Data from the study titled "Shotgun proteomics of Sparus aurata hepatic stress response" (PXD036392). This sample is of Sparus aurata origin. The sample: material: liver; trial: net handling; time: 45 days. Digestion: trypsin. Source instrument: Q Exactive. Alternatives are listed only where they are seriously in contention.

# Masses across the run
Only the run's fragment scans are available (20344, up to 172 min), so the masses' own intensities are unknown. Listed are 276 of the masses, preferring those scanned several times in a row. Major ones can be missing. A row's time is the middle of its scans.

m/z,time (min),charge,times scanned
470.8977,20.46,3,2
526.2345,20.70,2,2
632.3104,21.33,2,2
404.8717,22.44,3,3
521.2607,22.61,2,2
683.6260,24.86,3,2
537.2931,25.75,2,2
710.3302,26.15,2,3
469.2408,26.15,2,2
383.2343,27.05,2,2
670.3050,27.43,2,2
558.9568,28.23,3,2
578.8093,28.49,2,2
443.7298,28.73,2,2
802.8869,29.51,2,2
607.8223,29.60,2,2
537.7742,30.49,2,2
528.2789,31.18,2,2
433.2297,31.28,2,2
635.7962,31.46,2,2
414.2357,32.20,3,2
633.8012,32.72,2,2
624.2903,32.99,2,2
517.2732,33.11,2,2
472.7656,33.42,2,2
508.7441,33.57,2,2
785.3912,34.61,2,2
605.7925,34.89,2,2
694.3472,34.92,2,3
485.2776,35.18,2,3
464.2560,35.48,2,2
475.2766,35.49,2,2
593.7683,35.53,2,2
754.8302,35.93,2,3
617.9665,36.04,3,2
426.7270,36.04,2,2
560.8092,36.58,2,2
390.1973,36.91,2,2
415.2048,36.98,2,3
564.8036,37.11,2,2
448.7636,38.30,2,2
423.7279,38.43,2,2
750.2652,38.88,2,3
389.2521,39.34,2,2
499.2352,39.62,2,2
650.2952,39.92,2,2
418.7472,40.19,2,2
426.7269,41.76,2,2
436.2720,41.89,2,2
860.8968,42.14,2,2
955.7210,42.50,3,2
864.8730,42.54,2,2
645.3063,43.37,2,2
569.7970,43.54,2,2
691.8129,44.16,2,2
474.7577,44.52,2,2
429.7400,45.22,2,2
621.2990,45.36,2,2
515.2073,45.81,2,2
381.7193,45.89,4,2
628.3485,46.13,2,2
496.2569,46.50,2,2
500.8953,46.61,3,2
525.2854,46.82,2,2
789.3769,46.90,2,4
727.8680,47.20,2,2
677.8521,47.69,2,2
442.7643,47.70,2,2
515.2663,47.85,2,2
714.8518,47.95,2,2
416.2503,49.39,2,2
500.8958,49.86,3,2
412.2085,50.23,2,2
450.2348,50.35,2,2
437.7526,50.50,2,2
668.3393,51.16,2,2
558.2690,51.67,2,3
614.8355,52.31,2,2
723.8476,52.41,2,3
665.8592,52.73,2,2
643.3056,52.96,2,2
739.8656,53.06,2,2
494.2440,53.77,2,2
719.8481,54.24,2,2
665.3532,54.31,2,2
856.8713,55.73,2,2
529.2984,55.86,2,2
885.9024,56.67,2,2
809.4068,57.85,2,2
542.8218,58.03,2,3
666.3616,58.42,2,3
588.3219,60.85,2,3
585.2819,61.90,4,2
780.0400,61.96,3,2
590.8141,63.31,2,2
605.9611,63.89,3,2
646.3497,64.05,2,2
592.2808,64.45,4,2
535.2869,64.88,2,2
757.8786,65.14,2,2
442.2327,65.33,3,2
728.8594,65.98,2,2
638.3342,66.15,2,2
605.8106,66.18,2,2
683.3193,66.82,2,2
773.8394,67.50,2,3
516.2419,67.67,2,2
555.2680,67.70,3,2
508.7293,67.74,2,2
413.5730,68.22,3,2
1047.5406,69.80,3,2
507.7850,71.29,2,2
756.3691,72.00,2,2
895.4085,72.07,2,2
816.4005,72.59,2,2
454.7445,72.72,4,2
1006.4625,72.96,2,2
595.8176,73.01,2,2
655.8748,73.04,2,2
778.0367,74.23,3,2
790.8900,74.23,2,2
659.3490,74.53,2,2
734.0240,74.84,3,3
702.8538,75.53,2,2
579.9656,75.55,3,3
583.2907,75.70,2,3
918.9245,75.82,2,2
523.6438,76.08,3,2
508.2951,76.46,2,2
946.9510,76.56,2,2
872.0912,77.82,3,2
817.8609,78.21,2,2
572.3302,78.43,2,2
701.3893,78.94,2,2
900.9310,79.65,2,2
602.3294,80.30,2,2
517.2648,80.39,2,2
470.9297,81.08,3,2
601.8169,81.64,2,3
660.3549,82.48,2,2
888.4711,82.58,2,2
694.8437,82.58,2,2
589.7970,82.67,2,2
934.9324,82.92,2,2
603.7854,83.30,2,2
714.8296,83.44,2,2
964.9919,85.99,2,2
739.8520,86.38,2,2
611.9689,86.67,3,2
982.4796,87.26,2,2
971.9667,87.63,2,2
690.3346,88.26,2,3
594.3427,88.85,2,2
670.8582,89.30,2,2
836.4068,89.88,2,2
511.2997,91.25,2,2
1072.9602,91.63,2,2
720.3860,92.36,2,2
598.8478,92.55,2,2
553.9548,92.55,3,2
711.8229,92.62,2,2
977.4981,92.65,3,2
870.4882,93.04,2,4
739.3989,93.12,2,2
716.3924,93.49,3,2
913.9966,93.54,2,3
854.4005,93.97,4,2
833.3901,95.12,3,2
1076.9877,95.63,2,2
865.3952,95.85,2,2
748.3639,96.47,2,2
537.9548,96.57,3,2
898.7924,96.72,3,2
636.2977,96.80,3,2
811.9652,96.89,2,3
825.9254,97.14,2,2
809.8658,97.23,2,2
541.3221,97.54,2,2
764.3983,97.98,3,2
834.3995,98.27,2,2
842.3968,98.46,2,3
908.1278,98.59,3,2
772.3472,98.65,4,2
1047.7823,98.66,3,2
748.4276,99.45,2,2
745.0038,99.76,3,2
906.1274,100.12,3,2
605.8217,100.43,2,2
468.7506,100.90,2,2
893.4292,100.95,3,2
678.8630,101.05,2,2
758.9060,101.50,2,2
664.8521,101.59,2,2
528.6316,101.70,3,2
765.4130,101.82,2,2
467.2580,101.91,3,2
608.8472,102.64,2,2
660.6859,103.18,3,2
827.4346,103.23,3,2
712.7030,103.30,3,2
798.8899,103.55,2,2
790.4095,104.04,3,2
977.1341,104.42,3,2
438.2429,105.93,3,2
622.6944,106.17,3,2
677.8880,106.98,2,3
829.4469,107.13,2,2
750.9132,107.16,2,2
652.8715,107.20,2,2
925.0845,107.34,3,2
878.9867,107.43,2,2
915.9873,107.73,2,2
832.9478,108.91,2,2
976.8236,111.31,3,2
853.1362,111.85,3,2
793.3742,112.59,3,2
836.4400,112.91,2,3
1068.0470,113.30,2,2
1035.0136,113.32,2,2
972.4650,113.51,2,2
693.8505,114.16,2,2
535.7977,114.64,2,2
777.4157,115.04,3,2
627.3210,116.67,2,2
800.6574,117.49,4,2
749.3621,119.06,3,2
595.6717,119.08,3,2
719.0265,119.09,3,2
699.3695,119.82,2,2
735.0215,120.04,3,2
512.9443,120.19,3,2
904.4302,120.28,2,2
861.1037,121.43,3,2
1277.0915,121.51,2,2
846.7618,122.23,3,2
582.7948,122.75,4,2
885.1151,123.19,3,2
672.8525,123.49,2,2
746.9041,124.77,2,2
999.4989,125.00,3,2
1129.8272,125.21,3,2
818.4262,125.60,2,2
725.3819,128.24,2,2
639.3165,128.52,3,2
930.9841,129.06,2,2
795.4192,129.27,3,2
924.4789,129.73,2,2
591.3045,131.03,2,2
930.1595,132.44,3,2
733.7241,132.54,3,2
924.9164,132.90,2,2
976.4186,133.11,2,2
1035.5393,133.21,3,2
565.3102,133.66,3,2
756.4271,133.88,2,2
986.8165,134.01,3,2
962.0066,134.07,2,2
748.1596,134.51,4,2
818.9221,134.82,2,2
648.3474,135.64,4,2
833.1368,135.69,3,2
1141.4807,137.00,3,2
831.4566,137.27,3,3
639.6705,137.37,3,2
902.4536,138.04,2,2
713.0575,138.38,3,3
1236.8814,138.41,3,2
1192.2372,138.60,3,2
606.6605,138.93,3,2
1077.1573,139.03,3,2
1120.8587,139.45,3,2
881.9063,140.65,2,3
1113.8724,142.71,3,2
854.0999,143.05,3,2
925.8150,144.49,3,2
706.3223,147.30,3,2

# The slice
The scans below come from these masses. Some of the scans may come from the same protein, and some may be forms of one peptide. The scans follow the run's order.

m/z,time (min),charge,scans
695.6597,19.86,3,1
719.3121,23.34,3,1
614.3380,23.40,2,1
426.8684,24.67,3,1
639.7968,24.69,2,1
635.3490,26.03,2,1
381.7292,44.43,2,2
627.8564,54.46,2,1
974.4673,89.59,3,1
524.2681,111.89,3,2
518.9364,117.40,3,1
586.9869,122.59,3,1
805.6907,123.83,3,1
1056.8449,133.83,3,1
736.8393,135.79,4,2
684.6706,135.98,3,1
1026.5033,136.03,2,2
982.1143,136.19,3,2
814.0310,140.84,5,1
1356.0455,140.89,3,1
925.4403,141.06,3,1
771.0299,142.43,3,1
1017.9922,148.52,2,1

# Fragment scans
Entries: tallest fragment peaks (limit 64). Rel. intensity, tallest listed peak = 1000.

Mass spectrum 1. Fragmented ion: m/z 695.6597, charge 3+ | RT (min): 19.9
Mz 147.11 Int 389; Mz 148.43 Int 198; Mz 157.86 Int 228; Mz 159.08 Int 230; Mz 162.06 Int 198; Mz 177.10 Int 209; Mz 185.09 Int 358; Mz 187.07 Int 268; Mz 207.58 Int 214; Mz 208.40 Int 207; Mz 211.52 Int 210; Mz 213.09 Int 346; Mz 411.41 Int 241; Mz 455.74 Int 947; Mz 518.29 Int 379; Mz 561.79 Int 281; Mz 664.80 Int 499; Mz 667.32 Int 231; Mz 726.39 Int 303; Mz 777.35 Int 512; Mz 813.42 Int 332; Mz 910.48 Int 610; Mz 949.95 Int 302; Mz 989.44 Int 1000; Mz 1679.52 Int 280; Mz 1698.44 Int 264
Sequences that fit:
  ADPSGPTHAEPDPSAHTQAAK: strong, 90%
Peaks accounted for: y1 147.11, a2 159.08, PS internal 185.09, b2 187.07, DP internal 213.09, y9++ 455.74, y5 518.29, y7 726.39, y8 813.42, y9 910.48, y19++ 949.95

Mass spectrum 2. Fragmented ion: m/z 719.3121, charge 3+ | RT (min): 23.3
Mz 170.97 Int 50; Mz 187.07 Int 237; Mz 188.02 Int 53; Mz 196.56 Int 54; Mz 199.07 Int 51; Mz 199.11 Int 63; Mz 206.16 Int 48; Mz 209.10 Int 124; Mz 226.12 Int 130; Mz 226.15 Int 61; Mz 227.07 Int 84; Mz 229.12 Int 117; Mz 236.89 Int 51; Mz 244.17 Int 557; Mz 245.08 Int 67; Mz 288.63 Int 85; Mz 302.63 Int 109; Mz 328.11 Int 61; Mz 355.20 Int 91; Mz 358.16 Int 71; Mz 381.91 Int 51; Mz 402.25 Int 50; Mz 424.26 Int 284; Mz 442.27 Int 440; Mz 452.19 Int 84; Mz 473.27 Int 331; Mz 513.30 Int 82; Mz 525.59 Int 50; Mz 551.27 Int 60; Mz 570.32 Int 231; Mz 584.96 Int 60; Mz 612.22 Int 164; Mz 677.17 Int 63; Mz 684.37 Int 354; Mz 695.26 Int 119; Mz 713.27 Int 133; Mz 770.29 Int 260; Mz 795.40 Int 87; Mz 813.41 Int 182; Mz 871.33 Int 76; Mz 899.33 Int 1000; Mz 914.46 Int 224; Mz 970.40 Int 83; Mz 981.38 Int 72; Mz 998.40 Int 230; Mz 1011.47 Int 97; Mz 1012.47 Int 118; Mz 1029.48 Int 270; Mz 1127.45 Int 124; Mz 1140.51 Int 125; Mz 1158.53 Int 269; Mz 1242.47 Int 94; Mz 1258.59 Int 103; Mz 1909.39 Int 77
Sequences that fit:
  HAENC(cam)TGEVEDTENGAPTPK: very strong, 99%
Peaks accounted for: GE internal 187.07, PT internal 199.11, b2 209.10, GAP internal 226.12, y2-H2O 226.15, ED-H2O internal 227.07, EV internal 229.12, y2 244.17, ED internal 245.08, EVE internal 358.16, y4-H2O 424.26, y4 442.27, b4 452.19, y5 513.30, y6 570.32, b5 612.22, y7 684.37, b6-H2O 695.26, b6 713.27, b7 770.29, y8-H2O 795.40, y8 813.41, a8 871.33, b8 899.33, y9 914.46, a9 970.40, b9 998.40, y10-H2O 1011.47, y10-H2O iso1 1012.47, y10 1029.48, b10 1127.45, y11-H2O 1140.51, y11 1158.53, b11 1242.47

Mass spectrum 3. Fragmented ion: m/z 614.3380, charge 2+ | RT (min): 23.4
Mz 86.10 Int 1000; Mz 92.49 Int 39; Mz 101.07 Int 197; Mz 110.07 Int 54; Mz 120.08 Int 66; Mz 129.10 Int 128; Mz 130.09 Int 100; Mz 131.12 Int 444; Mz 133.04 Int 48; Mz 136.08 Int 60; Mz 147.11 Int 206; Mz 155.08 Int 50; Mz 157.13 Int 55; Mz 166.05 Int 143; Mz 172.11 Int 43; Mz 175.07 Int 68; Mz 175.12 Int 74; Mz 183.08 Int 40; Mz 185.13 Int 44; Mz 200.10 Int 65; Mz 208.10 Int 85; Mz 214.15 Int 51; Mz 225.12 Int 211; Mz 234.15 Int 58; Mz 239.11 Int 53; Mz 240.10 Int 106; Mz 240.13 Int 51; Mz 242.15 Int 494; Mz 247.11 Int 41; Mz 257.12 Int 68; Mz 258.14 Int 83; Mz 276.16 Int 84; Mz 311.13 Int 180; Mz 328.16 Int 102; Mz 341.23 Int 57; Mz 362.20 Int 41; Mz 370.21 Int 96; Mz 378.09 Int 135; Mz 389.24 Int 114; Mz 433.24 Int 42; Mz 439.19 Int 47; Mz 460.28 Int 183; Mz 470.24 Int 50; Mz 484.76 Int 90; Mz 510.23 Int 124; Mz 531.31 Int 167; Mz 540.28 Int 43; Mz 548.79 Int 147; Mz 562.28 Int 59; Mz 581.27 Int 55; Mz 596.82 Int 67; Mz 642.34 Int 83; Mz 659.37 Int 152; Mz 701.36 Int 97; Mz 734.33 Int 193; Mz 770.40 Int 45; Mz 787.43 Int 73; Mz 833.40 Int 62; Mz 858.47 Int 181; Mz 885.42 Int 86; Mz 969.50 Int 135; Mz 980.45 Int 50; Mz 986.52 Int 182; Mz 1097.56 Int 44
Sequences that fit:
  LQQAQQAALEK: very strong, 99%
Peaks accounted for: Imm-L/I 86.10, Imm-Q 101.07, y1-H2O 129.10, y1-NH3 130.09, y1 147.11, AL-CO internal 157.13, QA-CO internal 172.11, AL internal 185.13, QA internal 200.10, a2 214.15, b2-NH3 225.12, b2 242.15, QQ internal 257.12, y2-H2O 258.14, y2 276.16, QQA internal 328.16, b3 370.21, y3 389.24, y4 460.28, y9-H2O++ 484.76, y5 531.31, y10-H2O++ 548.79, y6-NH3 642.34, y6 659.37, y7-NH3 770.40, y7 787.43, y8 858.47, y9-NH3 969.50, y9 986.52, y10-NH3 1097.56

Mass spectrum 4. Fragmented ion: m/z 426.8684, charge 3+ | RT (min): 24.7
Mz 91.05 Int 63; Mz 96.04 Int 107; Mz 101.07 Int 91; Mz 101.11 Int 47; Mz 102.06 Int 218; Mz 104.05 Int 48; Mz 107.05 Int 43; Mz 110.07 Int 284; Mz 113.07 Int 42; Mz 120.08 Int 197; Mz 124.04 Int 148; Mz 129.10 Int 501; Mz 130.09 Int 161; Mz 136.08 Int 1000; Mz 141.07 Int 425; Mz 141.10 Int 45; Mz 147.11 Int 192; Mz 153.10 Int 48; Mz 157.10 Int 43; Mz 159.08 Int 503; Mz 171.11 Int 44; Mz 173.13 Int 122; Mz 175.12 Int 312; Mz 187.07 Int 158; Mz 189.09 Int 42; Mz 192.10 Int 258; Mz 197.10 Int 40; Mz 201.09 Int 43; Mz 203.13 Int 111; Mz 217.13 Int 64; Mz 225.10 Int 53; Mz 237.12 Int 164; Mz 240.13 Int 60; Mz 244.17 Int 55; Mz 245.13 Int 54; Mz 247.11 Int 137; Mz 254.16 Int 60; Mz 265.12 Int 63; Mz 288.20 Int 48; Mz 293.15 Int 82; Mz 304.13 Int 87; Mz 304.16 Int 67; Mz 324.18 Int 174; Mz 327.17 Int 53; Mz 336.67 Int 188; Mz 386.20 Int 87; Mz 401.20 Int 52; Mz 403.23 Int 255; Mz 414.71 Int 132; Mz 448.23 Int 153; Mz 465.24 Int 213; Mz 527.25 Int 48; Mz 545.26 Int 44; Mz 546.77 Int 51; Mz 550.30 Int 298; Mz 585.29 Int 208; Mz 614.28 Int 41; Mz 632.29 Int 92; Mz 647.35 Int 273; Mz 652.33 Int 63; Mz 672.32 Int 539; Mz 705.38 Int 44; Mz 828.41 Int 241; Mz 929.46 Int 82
Sequences that fit:
  GEYTGVSHC(cam)LR: very strong, 99%
Peaks accounted for: Imm-E 102.06, Imm-H 110.07, GV-CO internal 129.10, Imm-Y 136.08, GV internal 157.10, a2 159.08, y1 175.12, b2 187.07, SH-CO internal 197.10, SH internal 225.10, YT-CO internal 237.12, YT-H2O internal 247.11, YT internal 265.12, y2 288.20, y4++ 293.15, y5++ 336.67, y6++ 386.20, y7++ 414.71, y3 448.23, y8++ 465.24, y9++ 546.77, y4 585.29, y5 672.32, y7 828.41, y8 929.46

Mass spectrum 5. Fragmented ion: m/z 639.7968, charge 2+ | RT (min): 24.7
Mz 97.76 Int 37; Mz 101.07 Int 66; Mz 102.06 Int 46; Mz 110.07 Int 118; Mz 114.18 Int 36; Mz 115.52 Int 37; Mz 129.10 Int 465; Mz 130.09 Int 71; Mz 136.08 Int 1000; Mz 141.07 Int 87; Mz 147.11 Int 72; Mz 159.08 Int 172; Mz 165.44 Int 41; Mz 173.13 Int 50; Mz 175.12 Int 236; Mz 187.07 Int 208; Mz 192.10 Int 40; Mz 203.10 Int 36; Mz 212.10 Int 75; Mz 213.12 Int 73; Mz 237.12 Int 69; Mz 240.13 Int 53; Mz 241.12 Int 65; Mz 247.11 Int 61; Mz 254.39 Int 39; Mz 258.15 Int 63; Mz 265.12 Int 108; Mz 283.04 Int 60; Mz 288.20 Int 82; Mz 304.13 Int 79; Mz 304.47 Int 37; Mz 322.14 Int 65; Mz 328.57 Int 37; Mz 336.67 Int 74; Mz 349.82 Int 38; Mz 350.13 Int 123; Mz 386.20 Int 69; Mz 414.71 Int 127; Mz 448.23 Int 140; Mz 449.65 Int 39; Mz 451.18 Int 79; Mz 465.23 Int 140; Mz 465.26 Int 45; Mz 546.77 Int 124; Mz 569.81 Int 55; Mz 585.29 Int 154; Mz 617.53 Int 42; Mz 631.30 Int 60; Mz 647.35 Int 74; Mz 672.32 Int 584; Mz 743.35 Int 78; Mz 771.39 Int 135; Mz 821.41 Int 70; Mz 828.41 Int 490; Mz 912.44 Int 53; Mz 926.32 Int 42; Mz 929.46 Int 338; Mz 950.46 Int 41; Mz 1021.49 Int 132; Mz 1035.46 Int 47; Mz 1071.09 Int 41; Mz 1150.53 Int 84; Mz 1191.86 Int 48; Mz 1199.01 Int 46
The same neutral mass as scan 4, at another charge and at about the same time. Recurring here: that scan's y5, y5++, y6++, y7, y7++, y8, y8++ and y9++.
Sequences that fit:
  GEYTGVSHC(cam)LR: very strong, 99%
Peaks accounted for: Imm-E 102.06, Imm-H 110.07, Imm-Y 136.08, a2 159.08, y1 175.12, b2 187.07, YT-CO internal 237.12, TGV-H2O internal 240.13, YT-H2O internal 247.11, TGV internal 258.15, YT internal 265.12, y2 288.20, a3 322.14, y5++ 336.67, b3 350.13, y6++ 386.20, y7++ 414.71, y3 448.23, b4 451.18, y8++ 465.23, y9++ 546.77, y4 585.29, y5 672.32, y6 771.39, y7 828.41, y8-NH3 912.44, y8 929.46

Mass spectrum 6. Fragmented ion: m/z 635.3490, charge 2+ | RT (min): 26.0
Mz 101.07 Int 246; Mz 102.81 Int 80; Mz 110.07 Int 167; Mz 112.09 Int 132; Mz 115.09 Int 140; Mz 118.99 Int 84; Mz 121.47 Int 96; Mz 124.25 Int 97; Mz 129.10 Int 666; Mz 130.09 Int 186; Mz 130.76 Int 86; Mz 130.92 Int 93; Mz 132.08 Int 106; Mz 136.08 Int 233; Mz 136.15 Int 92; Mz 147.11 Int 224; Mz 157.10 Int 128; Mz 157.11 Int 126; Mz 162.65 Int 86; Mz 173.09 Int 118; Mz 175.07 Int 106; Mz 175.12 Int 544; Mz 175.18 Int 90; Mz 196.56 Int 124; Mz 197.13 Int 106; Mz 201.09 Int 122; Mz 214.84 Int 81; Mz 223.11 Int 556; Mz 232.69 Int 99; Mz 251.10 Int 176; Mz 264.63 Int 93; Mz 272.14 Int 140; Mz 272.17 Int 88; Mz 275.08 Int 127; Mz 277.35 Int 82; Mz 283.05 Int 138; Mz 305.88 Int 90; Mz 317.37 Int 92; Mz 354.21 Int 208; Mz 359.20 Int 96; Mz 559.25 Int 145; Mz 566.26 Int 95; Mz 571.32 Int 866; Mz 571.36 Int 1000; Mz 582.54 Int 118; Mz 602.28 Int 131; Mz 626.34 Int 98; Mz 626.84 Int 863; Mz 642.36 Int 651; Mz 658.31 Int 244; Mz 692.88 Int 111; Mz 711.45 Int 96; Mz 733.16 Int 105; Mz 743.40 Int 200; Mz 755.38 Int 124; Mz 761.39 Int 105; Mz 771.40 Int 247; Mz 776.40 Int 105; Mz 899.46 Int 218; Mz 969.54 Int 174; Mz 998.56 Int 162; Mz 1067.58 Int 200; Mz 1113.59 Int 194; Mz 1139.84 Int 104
Sequences that fit:
  RDSAEVIQPVR: very strong, 99%
Peaks accounted for: Imm-Q 101.07, Imm-R-NH3 112.09, y1-H2O 157.11, y1 175.12, b2 272.14, y3-NH3 354.21, b5 559.25, precursor-H2O++ 626.34, precursor-NH3++ 626.84, b6 658.31, y6 711.45, a7 743.40, b7 771.40, b8 899.46, y9 998.56, y10 1113.59

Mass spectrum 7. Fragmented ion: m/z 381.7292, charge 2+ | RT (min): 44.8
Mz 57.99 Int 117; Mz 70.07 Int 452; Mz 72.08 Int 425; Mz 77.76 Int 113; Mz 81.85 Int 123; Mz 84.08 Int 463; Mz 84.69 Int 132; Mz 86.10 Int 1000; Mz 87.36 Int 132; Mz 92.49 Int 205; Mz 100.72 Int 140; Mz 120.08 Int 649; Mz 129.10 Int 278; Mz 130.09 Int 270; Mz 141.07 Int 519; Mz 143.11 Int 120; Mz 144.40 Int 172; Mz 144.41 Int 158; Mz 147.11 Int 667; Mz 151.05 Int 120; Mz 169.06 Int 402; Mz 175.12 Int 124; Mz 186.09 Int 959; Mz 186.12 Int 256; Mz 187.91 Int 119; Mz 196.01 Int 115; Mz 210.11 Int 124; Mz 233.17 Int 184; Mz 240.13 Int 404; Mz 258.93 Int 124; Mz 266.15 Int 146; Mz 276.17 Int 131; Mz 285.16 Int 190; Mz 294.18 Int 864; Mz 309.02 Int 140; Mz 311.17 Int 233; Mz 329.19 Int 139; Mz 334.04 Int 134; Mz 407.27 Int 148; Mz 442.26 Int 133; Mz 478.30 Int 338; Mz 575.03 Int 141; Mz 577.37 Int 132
Sequences that fit:
  ANVAIFK: very strong, 99%
Peaks accounted for: Imm-V 72.08, Imm-K-NH3 84.08, Imm-L/I 86.10, Imm-F 120.08, y1-H2O 129.10, y1-NH3 130.09, y1 147.11, b2-NH3 169.06, b2 186.09, y2-H2O 276.17, b3 285.16, y2 294.18, y3 407.27, y4 478.30, y5 577.37

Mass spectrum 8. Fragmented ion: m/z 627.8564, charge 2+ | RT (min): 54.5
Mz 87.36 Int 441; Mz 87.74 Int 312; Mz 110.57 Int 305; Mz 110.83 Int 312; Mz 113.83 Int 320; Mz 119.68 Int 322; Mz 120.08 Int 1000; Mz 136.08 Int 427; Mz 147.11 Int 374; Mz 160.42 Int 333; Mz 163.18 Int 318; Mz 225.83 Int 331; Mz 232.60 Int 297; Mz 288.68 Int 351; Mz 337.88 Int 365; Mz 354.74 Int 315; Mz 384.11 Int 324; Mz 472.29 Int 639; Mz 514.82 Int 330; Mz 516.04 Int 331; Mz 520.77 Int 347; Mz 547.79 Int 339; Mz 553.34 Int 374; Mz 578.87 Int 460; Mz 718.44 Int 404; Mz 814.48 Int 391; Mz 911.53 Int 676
Sequences that fit:
  LTEPAATVPISR: moderate, 80%
  another sequence or form: very weak, 20%
Peaks accounted for: y4 472.29, y5-H2O 553.34, y8 814.48, y9 911.53

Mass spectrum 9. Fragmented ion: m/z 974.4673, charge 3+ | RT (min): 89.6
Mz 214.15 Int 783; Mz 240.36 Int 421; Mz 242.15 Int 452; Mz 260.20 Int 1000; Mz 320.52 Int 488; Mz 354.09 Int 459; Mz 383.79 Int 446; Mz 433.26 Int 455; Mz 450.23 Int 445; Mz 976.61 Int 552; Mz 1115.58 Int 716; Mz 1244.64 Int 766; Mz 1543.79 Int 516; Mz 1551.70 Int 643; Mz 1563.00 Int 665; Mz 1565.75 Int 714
Sequences that fit:
  QIGSVQQQGNAGGMGTYETIQHFNDIK: weak, 60%
  another sequence or form: weak, 40%
Peaks accounted for: a2 214.15, b2 242.15, y2 260.20, y9 1115.58, y10 1244.64, y13 1565.75

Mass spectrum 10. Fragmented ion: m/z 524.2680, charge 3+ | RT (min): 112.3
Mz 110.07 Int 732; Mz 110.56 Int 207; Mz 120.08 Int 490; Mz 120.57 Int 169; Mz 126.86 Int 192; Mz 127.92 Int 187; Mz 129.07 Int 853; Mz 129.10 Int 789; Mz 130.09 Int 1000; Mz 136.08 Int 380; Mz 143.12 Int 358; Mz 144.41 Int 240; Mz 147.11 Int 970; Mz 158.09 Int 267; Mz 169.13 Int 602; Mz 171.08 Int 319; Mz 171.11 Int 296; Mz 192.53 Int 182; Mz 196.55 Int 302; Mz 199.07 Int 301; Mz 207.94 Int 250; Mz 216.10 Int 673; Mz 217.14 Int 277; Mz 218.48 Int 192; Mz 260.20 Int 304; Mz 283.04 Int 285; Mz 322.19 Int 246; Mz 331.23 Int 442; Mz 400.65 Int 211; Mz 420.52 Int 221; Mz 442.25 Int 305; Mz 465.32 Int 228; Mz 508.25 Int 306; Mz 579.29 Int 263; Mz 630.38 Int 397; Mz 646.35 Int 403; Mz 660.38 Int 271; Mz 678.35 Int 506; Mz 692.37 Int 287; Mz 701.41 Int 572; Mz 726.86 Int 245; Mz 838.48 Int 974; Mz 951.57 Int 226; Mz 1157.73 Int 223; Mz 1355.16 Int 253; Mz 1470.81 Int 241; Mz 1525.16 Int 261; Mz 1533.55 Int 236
Sequences that fit:
  TNADM(ox)ALHALADALK: very strong, 99%
Peaks accounted for: Imm-H 110.07, y1-H2O 129.10, y1-NH3 130.09, y1 147.11, b2-NH3 199.07, b2 216.10, y2 260.20, ALH internal 322.19, y3 331.23, y6 630.38, y13-CH4SO++ 646.35, y13++ 678.35, y7 701.41, y14-NH3++ 726.86, y8 838.48, y9 951.57

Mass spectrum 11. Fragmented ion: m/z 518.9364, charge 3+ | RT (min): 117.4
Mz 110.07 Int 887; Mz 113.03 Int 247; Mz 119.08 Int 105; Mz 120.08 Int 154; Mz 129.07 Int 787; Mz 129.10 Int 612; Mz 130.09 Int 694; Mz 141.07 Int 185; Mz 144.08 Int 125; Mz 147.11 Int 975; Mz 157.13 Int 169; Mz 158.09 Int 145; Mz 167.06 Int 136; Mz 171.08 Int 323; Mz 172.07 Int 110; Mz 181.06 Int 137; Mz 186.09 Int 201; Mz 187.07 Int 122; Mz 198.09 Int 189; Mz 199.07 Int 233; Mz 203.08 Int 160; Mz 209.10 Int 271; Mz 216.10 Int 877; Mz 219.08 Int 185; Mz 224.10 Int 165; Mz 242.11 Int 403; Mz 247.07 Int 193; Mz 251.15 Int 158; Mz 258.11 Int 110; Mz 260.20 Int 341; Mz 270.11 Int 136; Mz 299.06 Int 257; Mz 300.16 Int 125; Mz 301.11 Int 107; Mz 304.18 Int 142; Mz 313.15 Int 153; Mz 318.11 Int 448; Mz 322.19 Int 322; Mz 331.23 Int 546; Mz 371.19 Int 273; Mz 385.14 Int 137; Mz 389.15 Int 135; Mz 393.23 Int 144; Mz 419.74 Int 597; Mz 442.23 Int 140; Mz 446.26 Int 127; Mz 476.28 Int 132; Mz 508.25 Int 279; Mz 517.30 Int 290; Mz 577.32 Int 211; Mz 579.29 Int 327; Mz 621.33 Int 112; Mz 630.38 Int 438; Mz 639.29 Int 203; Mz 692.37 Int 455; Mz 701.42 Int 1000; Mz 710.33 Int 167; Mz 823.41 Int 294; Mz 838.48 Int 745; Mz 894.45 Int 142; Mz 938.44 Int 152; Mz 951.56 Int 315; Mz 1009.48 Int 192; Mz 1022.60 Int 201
Relative to scan 10, this peptide measures about 15.99 Da lighter. Recurring here: that scan's b2, y1, y2, y3, y6, y7, y8 and y9.
Sequences that fit:
  TNADMALHALADALK: very strong, 99%
Peaks accounted for: Imm-H 110.07, y1-H2O 129.10, y1-NH3 130.09, y1 147.11, NA-CO internal 158.09, NA internal 186.09, AD internal 187.07, b2-H2O 198.09, b2-NH3 199.07, MA internal 203.08, HA internal 209.10, b2 216.10, DM-CO internal 219.08, DM internal 247.07, LH internal 251.15, ADA internal 258.11, y2 260.20, b3-NH3 270.11, LAD internal 300.16, NAD internal 301.11, ADM internal 318.11, ALH internal 322.19, y3 331.23, ALAD internal 371.19, b4-NH3 385.14, ADMA internal 389.15, ALHA internal 393.23, y8++ 419.74, y4 446.26, y9++ 476.28, y5 517.30, y11++ 577.32, y6 630.38, y7 701.42, y8 838.48, y9 951.56, y10 1022.60

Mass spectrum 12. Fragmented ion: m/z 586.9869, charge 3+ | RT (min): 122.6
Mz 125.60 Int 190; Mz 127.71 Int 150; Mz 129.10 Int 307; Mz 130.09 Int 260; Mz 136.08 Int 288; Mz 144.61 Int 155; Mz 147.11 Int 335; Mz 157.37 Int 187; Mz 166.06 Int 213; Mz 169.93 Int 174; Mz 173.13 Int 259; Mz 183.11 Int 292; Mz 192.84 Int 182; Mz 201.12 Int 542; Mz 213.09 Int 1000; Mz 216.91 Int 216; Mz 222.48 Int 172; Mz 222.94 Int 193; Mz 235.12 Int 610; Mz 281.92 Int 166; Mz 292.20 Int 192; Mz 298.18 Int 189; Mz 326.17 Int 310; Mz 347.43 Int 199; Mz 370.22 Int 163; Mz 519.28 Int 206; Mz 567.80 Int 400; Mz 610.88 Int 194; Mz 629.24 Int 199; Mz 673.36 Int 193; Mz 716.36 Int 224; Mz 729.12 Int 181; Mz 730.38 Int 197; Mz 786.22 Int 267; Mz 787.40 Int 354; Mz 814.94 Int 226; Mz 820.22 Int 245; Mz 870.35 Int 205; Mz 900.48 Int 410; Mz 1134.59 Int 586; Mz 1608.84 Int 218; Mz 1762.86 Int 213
Sequences that fit:
  LSVPDIPHIATYFGTK: very strong, 99%
Peaks accounted for: y1-H2O 129.10, y1-NH3 130.09, Imm-Y 136.08, y1 147.11, a2 173.13, b2-H2O 183.11, b2 201.12, PDI internal 326.17, y9++ 519.28, y10++ 567.80, PDIPHI internal 673.36, y6 716.36, y13++ 730.38, y7 787.40, y8 900.48, y10 1134.59

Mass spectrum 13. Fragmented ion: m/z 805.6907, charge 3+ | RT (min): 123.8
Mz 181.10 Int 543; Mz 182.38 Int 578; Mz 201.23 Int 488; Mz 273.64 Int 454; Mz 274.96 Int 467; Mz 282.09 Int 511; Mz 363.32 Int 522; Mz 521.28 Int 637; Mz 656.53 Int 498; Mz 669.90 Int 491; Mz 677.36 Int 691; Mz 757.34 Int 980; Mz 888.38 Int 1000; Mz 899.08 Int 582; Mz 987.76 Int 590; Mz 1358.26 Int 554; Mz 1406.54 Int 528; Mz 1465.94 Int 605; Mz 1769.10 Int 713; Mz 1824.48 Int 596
Sequences that fit:
  HNGFMGLMPTYMENDGVLC(cam)TK: weak, 60%
  another sequence or form: weak, 40%
Peaks accounted for: y4 521.28, y6 677.36, b7 757.34, b8 888.38

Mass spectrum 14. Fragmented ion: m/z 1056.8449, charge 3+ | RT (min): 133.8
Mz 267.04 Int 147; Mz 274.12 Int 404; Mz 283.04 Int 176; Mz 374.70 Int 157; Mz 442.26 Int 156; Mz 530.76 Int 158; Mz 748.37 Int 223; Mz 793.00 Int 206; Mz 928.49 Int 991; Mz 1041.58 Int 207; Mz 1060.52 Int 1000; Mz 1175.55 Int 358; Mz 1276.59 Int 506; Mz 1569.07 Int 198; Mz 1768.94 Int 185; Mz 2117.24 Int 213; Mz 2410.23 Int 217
Sequences that fit:
  AAMFPETLETGTTILSTQTDPSQMTNVQR: weak, 60%
  another sequence or form: weak, 40%
Peaks accounted for: b3 274.12, y9++ 530.76, y6 748.37, y9 1060.52, y10 1175.55, y11 1276.59

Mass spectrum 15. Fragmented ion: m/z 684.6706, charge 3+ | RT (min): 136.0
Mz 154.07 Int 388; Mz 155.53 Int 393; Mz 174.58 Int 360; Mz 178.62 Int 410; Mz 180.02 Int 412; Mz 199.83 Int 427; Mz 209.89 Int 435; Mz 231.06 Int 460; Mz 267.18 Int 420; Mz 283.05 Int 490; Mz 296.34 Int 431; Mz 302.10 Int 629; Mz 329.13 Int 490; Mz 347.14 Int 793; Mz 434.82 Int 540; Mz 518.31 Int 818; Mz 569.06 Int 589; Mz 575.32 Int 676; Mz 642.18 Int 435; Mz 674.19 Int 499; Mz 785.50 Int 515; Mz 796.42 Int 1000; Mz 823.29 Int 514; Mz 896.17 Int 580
Sequences that fit:
  C(cam)SVLPLSQNQEFMPFVR: weak, 60%
  another sequence or form: weak, 40%
Peaks accounted for: b3-H2O 329.13, b3 347.14, y4 518.31, y6 796.42

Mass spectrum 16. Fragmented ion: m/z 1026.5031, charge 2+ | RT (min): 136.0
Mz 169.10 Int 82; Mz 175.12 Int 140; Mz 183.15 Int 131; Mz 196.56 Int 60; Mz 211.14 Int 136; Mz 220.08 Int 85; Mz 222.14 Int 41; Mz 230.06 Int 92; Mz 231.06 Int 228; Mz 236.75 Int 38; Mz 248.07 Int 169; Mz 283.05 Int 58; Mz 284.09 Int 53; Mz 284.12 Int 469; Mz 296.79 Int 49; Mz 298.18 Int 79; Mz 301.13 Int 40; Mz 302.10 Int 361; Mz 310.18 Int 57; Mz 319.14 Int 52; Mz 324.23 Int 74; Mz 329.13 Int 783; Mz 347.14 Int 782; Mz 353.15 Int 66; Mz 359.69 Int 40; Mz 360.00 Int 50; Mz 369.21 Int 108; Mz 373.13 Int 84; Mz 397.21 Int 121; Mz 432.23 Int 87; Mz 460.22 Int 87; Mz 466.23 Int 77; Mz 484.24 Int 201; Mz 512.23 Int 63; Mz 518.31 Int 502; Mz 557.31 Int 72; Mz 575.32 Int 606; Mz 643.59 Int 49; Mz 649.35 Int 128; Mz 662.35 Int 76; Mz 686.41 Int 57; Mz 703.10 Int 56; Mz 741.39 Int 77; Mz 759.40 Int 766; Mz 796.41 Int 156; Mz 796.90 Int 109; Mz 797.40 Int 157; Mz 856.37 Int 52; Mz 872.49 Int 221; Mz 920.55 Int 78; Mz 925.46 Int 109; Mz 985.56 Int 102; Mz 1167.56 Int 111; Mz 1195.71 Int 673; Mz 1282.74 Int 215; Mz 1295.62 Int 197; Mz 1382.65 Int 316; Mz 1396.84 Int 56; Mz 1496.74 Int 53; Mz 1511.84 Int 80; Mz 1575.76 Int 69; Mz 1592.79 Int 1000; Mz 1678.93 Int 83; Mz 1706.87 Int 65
Sequences that fit:
  C(cam)SVLPLSQNQEFMPFVR: very strong, 99%
Peaks accounted for: y1 175.12, LP-CO internal 183.15, LP internal 211.14, a2 220.08, b2-H2O 230.06, b2 248.07, PLS internal 298.18, a3 319.14, LPL internal 324.23, b3-H2O 329.13, b3 347.14, a4 432.23, b4 460.22, y4 518.31, y5 649.35, y6 796.41, y13++ 796.90, y13++ iso1 797.40, y7 925.46, y9 1167.56, y10 1295.62, y11 1382.65, y13-NH3 1575.76, y13 1592.79
Looks chimeric with: DDAAPADLSPILLPSPPAYK (2+), giving b2 231.06, b3 302.10, y2 310.18, b4 373.13, y5 575.32, y6 662.35, y7 759.40, b9 856.37, y8 872.49, y11 1195.71, y12 1282.74, y16 1678.93

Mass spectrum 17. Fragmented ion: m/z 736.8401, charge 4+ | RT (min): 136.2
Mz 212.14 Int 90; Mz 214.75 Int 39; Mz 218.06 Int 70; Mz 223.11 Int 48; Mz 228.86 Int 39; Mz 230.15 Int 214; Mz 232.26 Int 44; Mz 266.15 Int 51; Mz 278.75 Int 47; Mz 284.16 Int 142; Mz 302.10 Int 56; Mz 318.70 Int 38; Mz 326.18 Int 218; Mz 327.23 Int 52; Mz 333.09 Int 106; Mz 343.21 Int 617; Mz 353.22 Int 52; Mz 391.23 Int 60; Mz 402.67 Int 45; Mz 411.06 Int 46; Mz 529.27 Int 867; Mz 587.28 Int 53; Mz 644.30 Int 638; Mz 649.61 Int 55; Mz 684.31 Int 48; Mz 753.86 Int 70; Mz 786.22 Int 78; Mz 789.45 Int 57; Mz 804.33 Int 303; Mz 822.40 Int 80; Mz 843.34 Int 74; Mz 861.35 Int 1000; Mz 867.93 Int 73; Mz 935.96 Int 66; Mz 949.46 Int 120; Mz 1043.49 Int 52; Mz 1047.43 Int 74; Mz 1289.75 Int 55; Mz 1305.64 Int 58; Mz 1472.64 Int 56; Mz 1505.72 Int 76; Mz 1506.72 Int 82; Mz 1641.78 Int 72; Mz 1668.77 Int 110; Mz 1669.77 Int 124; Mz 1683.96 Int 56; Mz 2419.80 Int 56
Sequences that fit:
  TKPVSYLFDMTHLSNYWGC(cam)DGEPAR: strong, 90%
Peaks accounted for: b2-H2O 212.14, GC(cam) internal 218.06, b2 230.15, PVS-H2O internal 266.15, PVS internal 284.16, DGE internal 302.10, y3-NH3 326.18, GC(cam)D internal 333.09, y3 343.21, y7++ 402.67, y5 529.27, y6 644.30, b7 789.45, y7 804.33, y8-H2O 843.34, y8 861.35, b15++ 867.93, b16++ 949.46, y9 1047.43

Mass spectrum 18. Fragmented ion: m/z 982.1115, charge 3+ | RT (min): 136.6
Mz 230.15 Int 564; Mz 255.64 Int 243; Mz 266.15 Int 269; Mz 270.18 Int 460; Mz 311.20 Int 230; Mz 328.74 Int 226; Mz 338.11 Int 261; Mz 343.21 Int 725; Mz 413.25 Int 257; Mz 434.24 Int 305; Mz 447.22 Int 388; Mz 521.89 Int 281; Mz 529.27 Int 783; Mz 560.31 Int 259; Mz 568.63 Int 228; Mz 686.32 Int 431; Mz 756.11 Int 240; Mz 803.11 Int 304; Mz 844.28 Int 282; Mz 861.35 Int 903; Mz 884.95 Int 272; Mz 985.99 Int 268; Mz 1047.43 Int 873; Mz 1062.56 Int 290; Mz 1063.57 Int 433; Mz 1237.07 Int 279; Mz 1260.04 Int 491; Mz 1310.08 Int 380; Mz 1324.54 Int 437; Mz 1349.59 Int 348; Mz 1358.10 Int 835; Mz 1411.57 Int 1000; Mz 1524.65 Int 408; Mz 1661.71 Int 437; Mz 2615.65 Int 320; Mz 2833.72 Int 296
Same neutral mass as scan 17, at another charge and at about the same time. The peaks in common include scan 17's b2, y3, y5, y8 and y9.
Sequences that fit:
  TKPVSYLFDMTHLSNYWGC(cam)DGEPAR: strong, 90%
Peaks accounted for: b2 230.15, y3 343.21, PVSY internal 447.22, y5 529.27, PVSYL internal 560.31, y8 861.35, y9 1047.43, y21++ 1260.04, y11 1324.54, y23-NH3++ 1349.59, y23++ 1358.10, y12 1411.57, y13 1524.65, y14 1661.71

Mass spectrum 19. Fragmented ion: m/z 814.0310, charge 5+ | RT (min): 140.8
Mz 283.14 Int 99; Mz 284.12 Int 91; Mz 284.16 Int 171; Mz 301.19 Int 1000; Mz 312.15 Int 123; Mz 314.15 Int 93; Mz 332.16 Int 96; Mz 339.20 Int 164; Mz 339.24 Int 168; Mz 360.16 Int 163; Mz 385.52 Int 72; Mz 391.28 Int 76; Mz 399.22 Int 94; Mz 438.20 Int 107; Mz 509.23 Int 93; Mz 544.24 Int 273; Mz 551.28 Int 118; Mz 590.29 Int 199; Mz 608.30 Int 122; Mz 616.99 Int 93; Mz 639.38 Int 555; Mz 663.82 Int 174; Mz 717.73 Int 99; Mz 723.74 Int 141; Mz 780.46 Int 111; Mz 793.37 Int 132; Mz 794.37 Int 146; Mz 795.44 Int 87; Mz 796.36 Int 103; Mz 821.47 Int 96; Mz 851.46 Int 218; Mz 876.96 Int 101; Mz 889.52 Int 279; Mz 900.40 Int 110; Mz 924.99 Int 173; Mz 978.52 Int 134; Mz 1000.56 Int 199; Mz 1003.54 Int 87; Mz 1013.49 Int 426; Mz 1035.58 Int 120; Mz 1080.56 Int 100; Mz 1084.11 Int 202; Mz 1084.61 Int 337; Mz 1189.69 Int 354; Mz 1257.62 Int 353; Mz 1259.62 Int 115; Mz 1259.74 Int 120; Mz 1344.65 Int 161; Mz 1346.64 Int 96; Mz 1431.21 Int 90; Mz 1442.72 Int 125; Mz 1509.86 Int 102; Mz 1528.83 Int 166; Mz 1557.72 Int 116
Sequences that fit:
  MLPAMDRPMTLPSFPDVPAGGPEVGVTLPLKPDPQIPGK: weak, 60%
  another sequence or form: weak, 40%
Peaks accounted for: PAGG internal 283.14, GPE internal 284.12, y3-NH3 284.16, y3 301.19, PDV internal 312.15, PSF-H2O internal 314.15, PSF internal 332.16, PQI internal 339.20, PLK internal 339.24, FPD internal 360.16, TLPS internal 399.22, PDPQ internal 438.20, PAGGPE internal 509.23, PSFPD internal 544.24, PDPQI internal 551.28, y6 639.38, y15++ 780.46, y8 851.46, y21++ 1035.58, y22++ 1084.11, y22++ iso1 1084.61, y11 1189.69, b11 1257.62

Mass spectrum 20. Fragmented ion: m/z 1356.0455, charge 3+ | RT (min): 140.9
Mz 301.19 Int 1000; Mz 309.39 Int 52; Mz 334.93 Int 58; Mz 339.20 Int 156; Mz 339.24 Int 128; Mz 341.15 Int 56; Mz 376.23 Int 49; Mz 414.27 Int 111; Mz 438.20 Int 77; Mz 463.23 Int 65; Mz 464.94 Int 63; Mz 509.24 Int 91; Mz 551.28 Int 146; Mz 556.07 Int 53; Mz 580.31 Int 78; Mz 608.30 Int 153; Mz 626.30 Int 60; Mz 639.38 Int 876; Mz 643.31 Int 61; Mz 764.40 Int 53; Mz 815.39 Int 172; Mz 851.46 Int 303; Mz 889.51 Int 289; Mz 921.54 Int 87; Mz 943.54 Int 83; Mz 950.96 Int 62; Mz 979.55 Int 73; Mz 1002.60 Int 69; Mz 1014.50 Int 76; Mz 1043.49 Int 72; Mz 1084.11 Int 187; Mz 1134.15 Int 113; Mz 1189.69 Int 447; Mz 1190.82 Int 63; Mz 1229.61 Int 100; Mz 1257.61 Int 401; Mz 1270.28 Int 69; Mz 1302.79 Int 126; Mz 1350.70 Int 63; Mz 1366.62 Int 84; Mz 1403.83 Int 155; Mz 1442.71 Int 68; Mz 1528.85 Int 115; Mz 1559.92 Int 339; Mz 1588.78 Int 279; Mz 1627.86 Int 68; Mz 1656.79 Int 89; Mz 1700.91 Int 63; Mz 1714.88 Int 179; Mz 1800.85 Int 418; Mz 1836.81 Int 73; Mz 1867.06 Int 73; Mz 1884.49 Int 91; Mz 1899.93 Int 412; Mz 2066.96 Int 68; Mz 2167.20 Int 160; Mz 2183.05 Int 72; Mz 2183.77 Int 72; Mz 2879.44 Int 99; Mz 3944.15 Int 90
Sequences that fit:
  MLPAMDRPMTLPSFPDVPAGGPEVGVTLPLKPDPQIPGK: strong, 90%
Peaks accounted for: y3 301.19, PQI internal 339.20, PLK internal 339.24, DPQ internal 341.15, y4 414.27, PDPQ internal 438.20, PAGGPE internal 509.24, PDPQI internal 551.28, y6 639.38, PSFPDV internal 643.31, b7 815.39, y8 851.46, y9 979.55, b9 1043.49, y22++ 1084.11, y11 1189.69, a11 1229.61, b11 1257.61, y12 1302.79, y13 1403.83, y15 1559.92, b14 1588.78, b16 1800.85, y18-H2O 1867.06, b17 1899.93, y22 2167.20

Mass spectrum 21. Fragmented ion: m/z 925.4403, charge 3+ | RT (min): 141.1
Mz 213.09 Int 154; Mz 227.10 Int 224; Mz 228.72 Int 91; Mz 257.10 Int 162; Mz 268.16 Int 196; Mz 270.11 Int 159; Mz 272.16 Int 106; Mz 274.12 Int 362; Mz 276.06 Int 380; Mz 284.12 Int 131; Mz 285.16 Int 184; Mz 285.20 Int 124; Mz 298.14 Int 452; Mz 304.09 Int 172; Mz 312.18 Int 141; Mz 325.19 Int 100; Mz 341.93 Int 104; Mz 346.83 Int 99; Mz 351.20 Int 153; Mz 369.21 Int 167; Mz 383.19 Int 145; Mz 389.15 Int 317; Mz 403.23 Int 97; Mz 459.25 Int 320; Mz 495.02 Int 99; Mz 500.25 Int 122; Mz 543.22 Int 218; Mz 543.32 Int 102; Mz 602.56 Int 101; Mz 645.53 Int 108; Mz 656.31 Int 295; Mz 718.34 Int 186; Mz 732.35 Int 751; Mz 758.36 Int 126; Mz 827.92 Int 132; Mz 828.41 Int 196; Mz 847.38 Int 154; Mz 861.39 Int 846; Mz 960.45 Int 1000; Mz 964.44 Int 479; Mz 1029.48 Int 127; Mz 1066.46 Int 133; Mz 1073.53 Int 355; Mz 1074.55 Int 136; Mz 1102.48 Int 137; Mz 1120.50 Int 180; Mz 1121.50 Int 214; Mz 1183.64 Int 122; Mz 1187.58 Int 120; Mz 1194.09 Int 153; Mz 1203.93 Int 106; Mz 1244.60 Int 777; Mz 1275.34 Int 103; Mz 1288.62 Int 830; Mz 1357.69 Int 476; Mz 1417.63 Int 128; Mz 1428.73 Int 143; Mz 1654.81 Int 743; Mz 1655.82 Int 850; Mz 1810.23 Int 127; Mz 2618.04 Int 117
Sequences that fit:
  IC(cam)DPGLTSFEPEALGNLVEGTDFHR: very strong, 99%
Peaks accounted for: DP internal 213.09, EP internal 227.10, PGL internal 268.16, DPG internal 270.11, GLT internal 272.16, b2 274.12, C(cam)D internal 276.06, LGN internal 285.16, PEA internal 298.14, y2 312.18, PGLT internal 369.21, DPGL internal 383.19, b3 389.15, y3 459.25, b5 543.22, b6 656.31, y6 732.35, y15++ 827.92, y7 861.39, y8 960.45, y9 1073.53, b10-H2O 1102.48, b10 1120.50, b10 iso1 1121.50, y10 1187.58, y11 1244.60, y12 1357.69, b13 1417.63, y13 1428.73, y15 1654.81, y15 iso1 1655.82

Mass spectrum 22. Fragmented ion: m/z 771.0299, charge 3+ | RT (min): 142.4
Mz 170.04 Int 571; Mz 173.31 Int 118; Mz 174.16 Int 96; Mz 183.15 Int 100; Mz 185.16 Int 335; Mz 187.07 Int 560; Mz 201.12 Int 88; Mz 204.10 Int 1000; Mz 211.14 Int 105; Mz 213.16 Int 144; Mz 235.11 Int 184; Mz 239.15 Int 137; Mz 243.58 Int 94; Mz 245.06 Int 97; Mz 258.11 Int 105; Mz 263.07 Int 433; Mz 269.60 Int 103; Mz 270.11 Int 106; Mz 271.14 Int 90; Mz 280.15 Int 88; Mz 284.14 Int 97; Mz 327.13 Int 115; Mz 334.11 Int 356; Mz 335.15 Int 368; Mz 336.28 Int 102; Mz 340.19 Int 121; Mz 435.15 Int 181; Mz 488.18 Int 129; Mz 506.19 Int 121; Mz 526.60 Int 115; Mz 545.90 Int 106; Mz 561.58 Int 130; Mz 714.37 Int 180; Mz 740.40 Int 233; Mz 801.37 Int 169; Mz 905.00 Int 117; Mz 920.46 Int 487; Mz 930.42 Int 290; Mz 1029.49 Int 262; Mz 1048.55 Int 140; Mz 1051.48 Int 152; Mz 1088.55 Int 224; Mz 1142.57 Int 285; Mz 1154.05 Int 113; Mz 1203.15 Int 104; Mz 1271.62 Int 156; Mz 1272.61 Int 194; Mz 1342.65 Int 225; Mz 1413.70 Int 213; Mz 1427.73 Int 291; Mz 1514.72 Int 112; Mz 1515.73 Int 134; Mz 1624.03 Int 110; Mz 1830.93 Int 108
Sequences that fit:
  M(ox)DATAAELVEERDTALDFLGQ: strong, 90%
Peaks accounted for: y2-NH3 187.07, y2 204.10, b2-H2O 245.06, b2 263.07, b3-CH4SO 270.11, b3 334.11, b4 435.15, b5-H2O 488.18, b5 506.19

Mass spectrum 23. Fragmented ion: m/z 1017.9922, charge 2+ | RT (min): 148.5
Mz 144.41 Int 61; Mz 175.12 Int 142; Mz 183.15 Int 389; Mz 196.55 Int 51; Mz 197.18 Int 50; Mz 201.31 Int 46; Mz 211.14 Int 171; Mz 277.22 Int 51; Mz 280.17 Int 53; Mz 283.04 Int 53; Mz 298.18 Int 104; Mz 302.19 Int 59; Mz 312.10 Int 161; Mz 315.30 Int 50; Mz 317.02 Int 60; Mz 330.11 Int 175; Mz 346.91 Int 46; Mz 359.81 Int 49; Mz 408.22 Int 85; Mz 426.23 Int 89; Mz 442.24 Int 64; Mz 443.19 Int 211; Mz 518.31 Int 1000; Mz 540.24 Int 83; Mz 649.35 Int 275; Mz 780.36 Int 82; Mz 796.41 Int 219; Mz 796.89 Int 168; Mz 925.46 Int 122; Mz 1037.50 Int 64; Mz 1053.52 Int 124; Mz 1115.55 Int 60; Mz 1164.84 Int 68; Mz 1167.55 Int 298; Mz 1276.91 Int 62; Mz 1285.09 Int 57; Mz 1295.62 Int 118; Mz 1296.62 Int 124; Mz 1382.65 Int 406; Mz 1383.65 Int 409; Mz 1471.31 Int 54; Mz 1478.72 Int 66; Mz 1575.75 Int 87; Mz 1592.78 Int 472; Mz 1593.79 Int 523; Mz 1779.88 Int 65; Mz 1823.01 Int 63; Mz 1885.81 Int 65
Compared with scan 16, the neutral mass is about 17.02 Da lighter. Shared peaks include that scan's y5, y6, y7, y9, y10, y11, y13 and y13++. Shifted by that mass: that scan's b3 to 330.11, b4 to 443.19.
Sequences that fit:
  C(pyrocam)SVLPLSQNQEFMPFVR: moderate, 70%
  another sequence or form: very weak, 30%
Peaks accounted for: y1 175.12, LP-CO internal 183.15, LP internal 211.14, PLS-H2O internal 280.17, PLS internal 298.18, b3-H2O 312.10, b3 330.11, PLSQ internal 426.23, b4 443.19, y4 518.31, b5 540.24, y5 649.35, y6 796.41, y13++ 796.89, y7 925.46, y8 1053.52, y9 1167.55, y10 1295.62, y10 iso1 1296.62, y11 1382.65, y11 iso1 1383.65, y12-NH3 1478.72, y13-NH3 1575.75, y13 1592.78, y13 iso1 1593.79

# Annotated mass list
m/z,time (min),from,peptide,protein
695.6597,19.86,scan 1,ADPSGPTHAEPDPSAHTQAAK,aspscr1
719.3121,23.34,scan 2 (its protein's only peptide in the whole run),HAENC(cam)TGEVEDTENGAPTPK,CTCF (rests on one peptide)
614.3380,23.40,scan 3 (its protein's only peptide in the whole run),LQQAQQAALEK,lmnl3 (rests on one peptide)
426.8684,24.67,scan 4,GEYTGVSHC(cam)LR,SLC25A10
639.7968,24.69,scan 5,GEYTGVSHC(cam)LR,SLC25A10
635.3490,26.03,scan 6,RDSAEVIQPVR,CRYM
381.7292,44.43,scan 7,ANVAIFK,MDH1
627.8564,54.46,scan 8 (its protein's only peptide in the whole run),LTEPAATVPISR (uncertain),"RAB3GAP1, if the peptide is right (rests on one peptide)"
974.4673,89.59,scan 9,QIGSVQQQGNAGGMGTYETIQHFNDIK (uncertain),"LMAN1, if the peptide is right"
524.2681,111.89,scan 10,TNADM(ox)ALHALADALK,AGXT
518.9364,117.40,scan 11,TNADMALHALADALK,AGXT
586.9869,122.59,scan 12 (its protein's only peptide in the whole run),LSVPDIPHIATYFGTK,MINPP1 (rests on one peptide)
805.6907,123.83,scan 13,HNGFMGLMPTYMENDGVLC(cam)TK (uncertain),"CRYM, if the peptide is right"
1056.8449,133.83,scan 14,AAMFPETLETGTTILSTQTDPSQMTNVQR (uncertain),"JUP, if the peptide is right"
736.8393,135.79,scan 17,TKPVSYLFDMTHLSNYWGC(cam)DGEPAR,AGXT
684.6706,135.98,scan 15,C(cam)SVLPLSQNQEFMPFVR (uncertain),"GARS1, if the peptide is right"
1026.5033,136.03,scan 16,C(cam)SVLPLSQNQEFMPFVR,GARS1
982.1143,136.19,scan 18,TKPVSYLFDMTHLSNYWGC(cam)DGEPAR,AGXT
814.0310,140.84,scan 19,MLPAMDRPMTLPSFPDVPAGGPEVGVTLPLKPDPQIPGK (uncertain),"Fetuin B (A0A671VS13), if the peptide is right"
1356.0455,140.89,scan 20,MLPAMDRPMTLPSFPDVPAGGPEVGVTLPLKPDPQIPGK,Fetuin B (A0A671VS13)
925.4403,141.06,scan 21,IC(cam)DPGLTSFEPEALGNLVEGTDFHR,camk2d1
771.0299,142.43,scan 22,M(ox)DATAAELVEERDTALDFLGQ,MDH1
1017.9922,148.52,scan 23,C(pyrocam)SVLPLSQNQEFMPFVR (uncertain),"GARS1, if the peptide is right"

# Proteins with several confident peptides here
- Scans 7 and 22: 2 peptides of Malate dehydrogenase (MDH1, A0A671TE49). These scans cover residues 122-128 and 331-351 of its 351 residues.
- Scans 10, 11, 17 and 18: 2 peptides of Alanine--glyoxylate aminotransferase (AGXT, A0A671UVS9). These scans cover residues 331-355 and 468-482 of its 489 residues.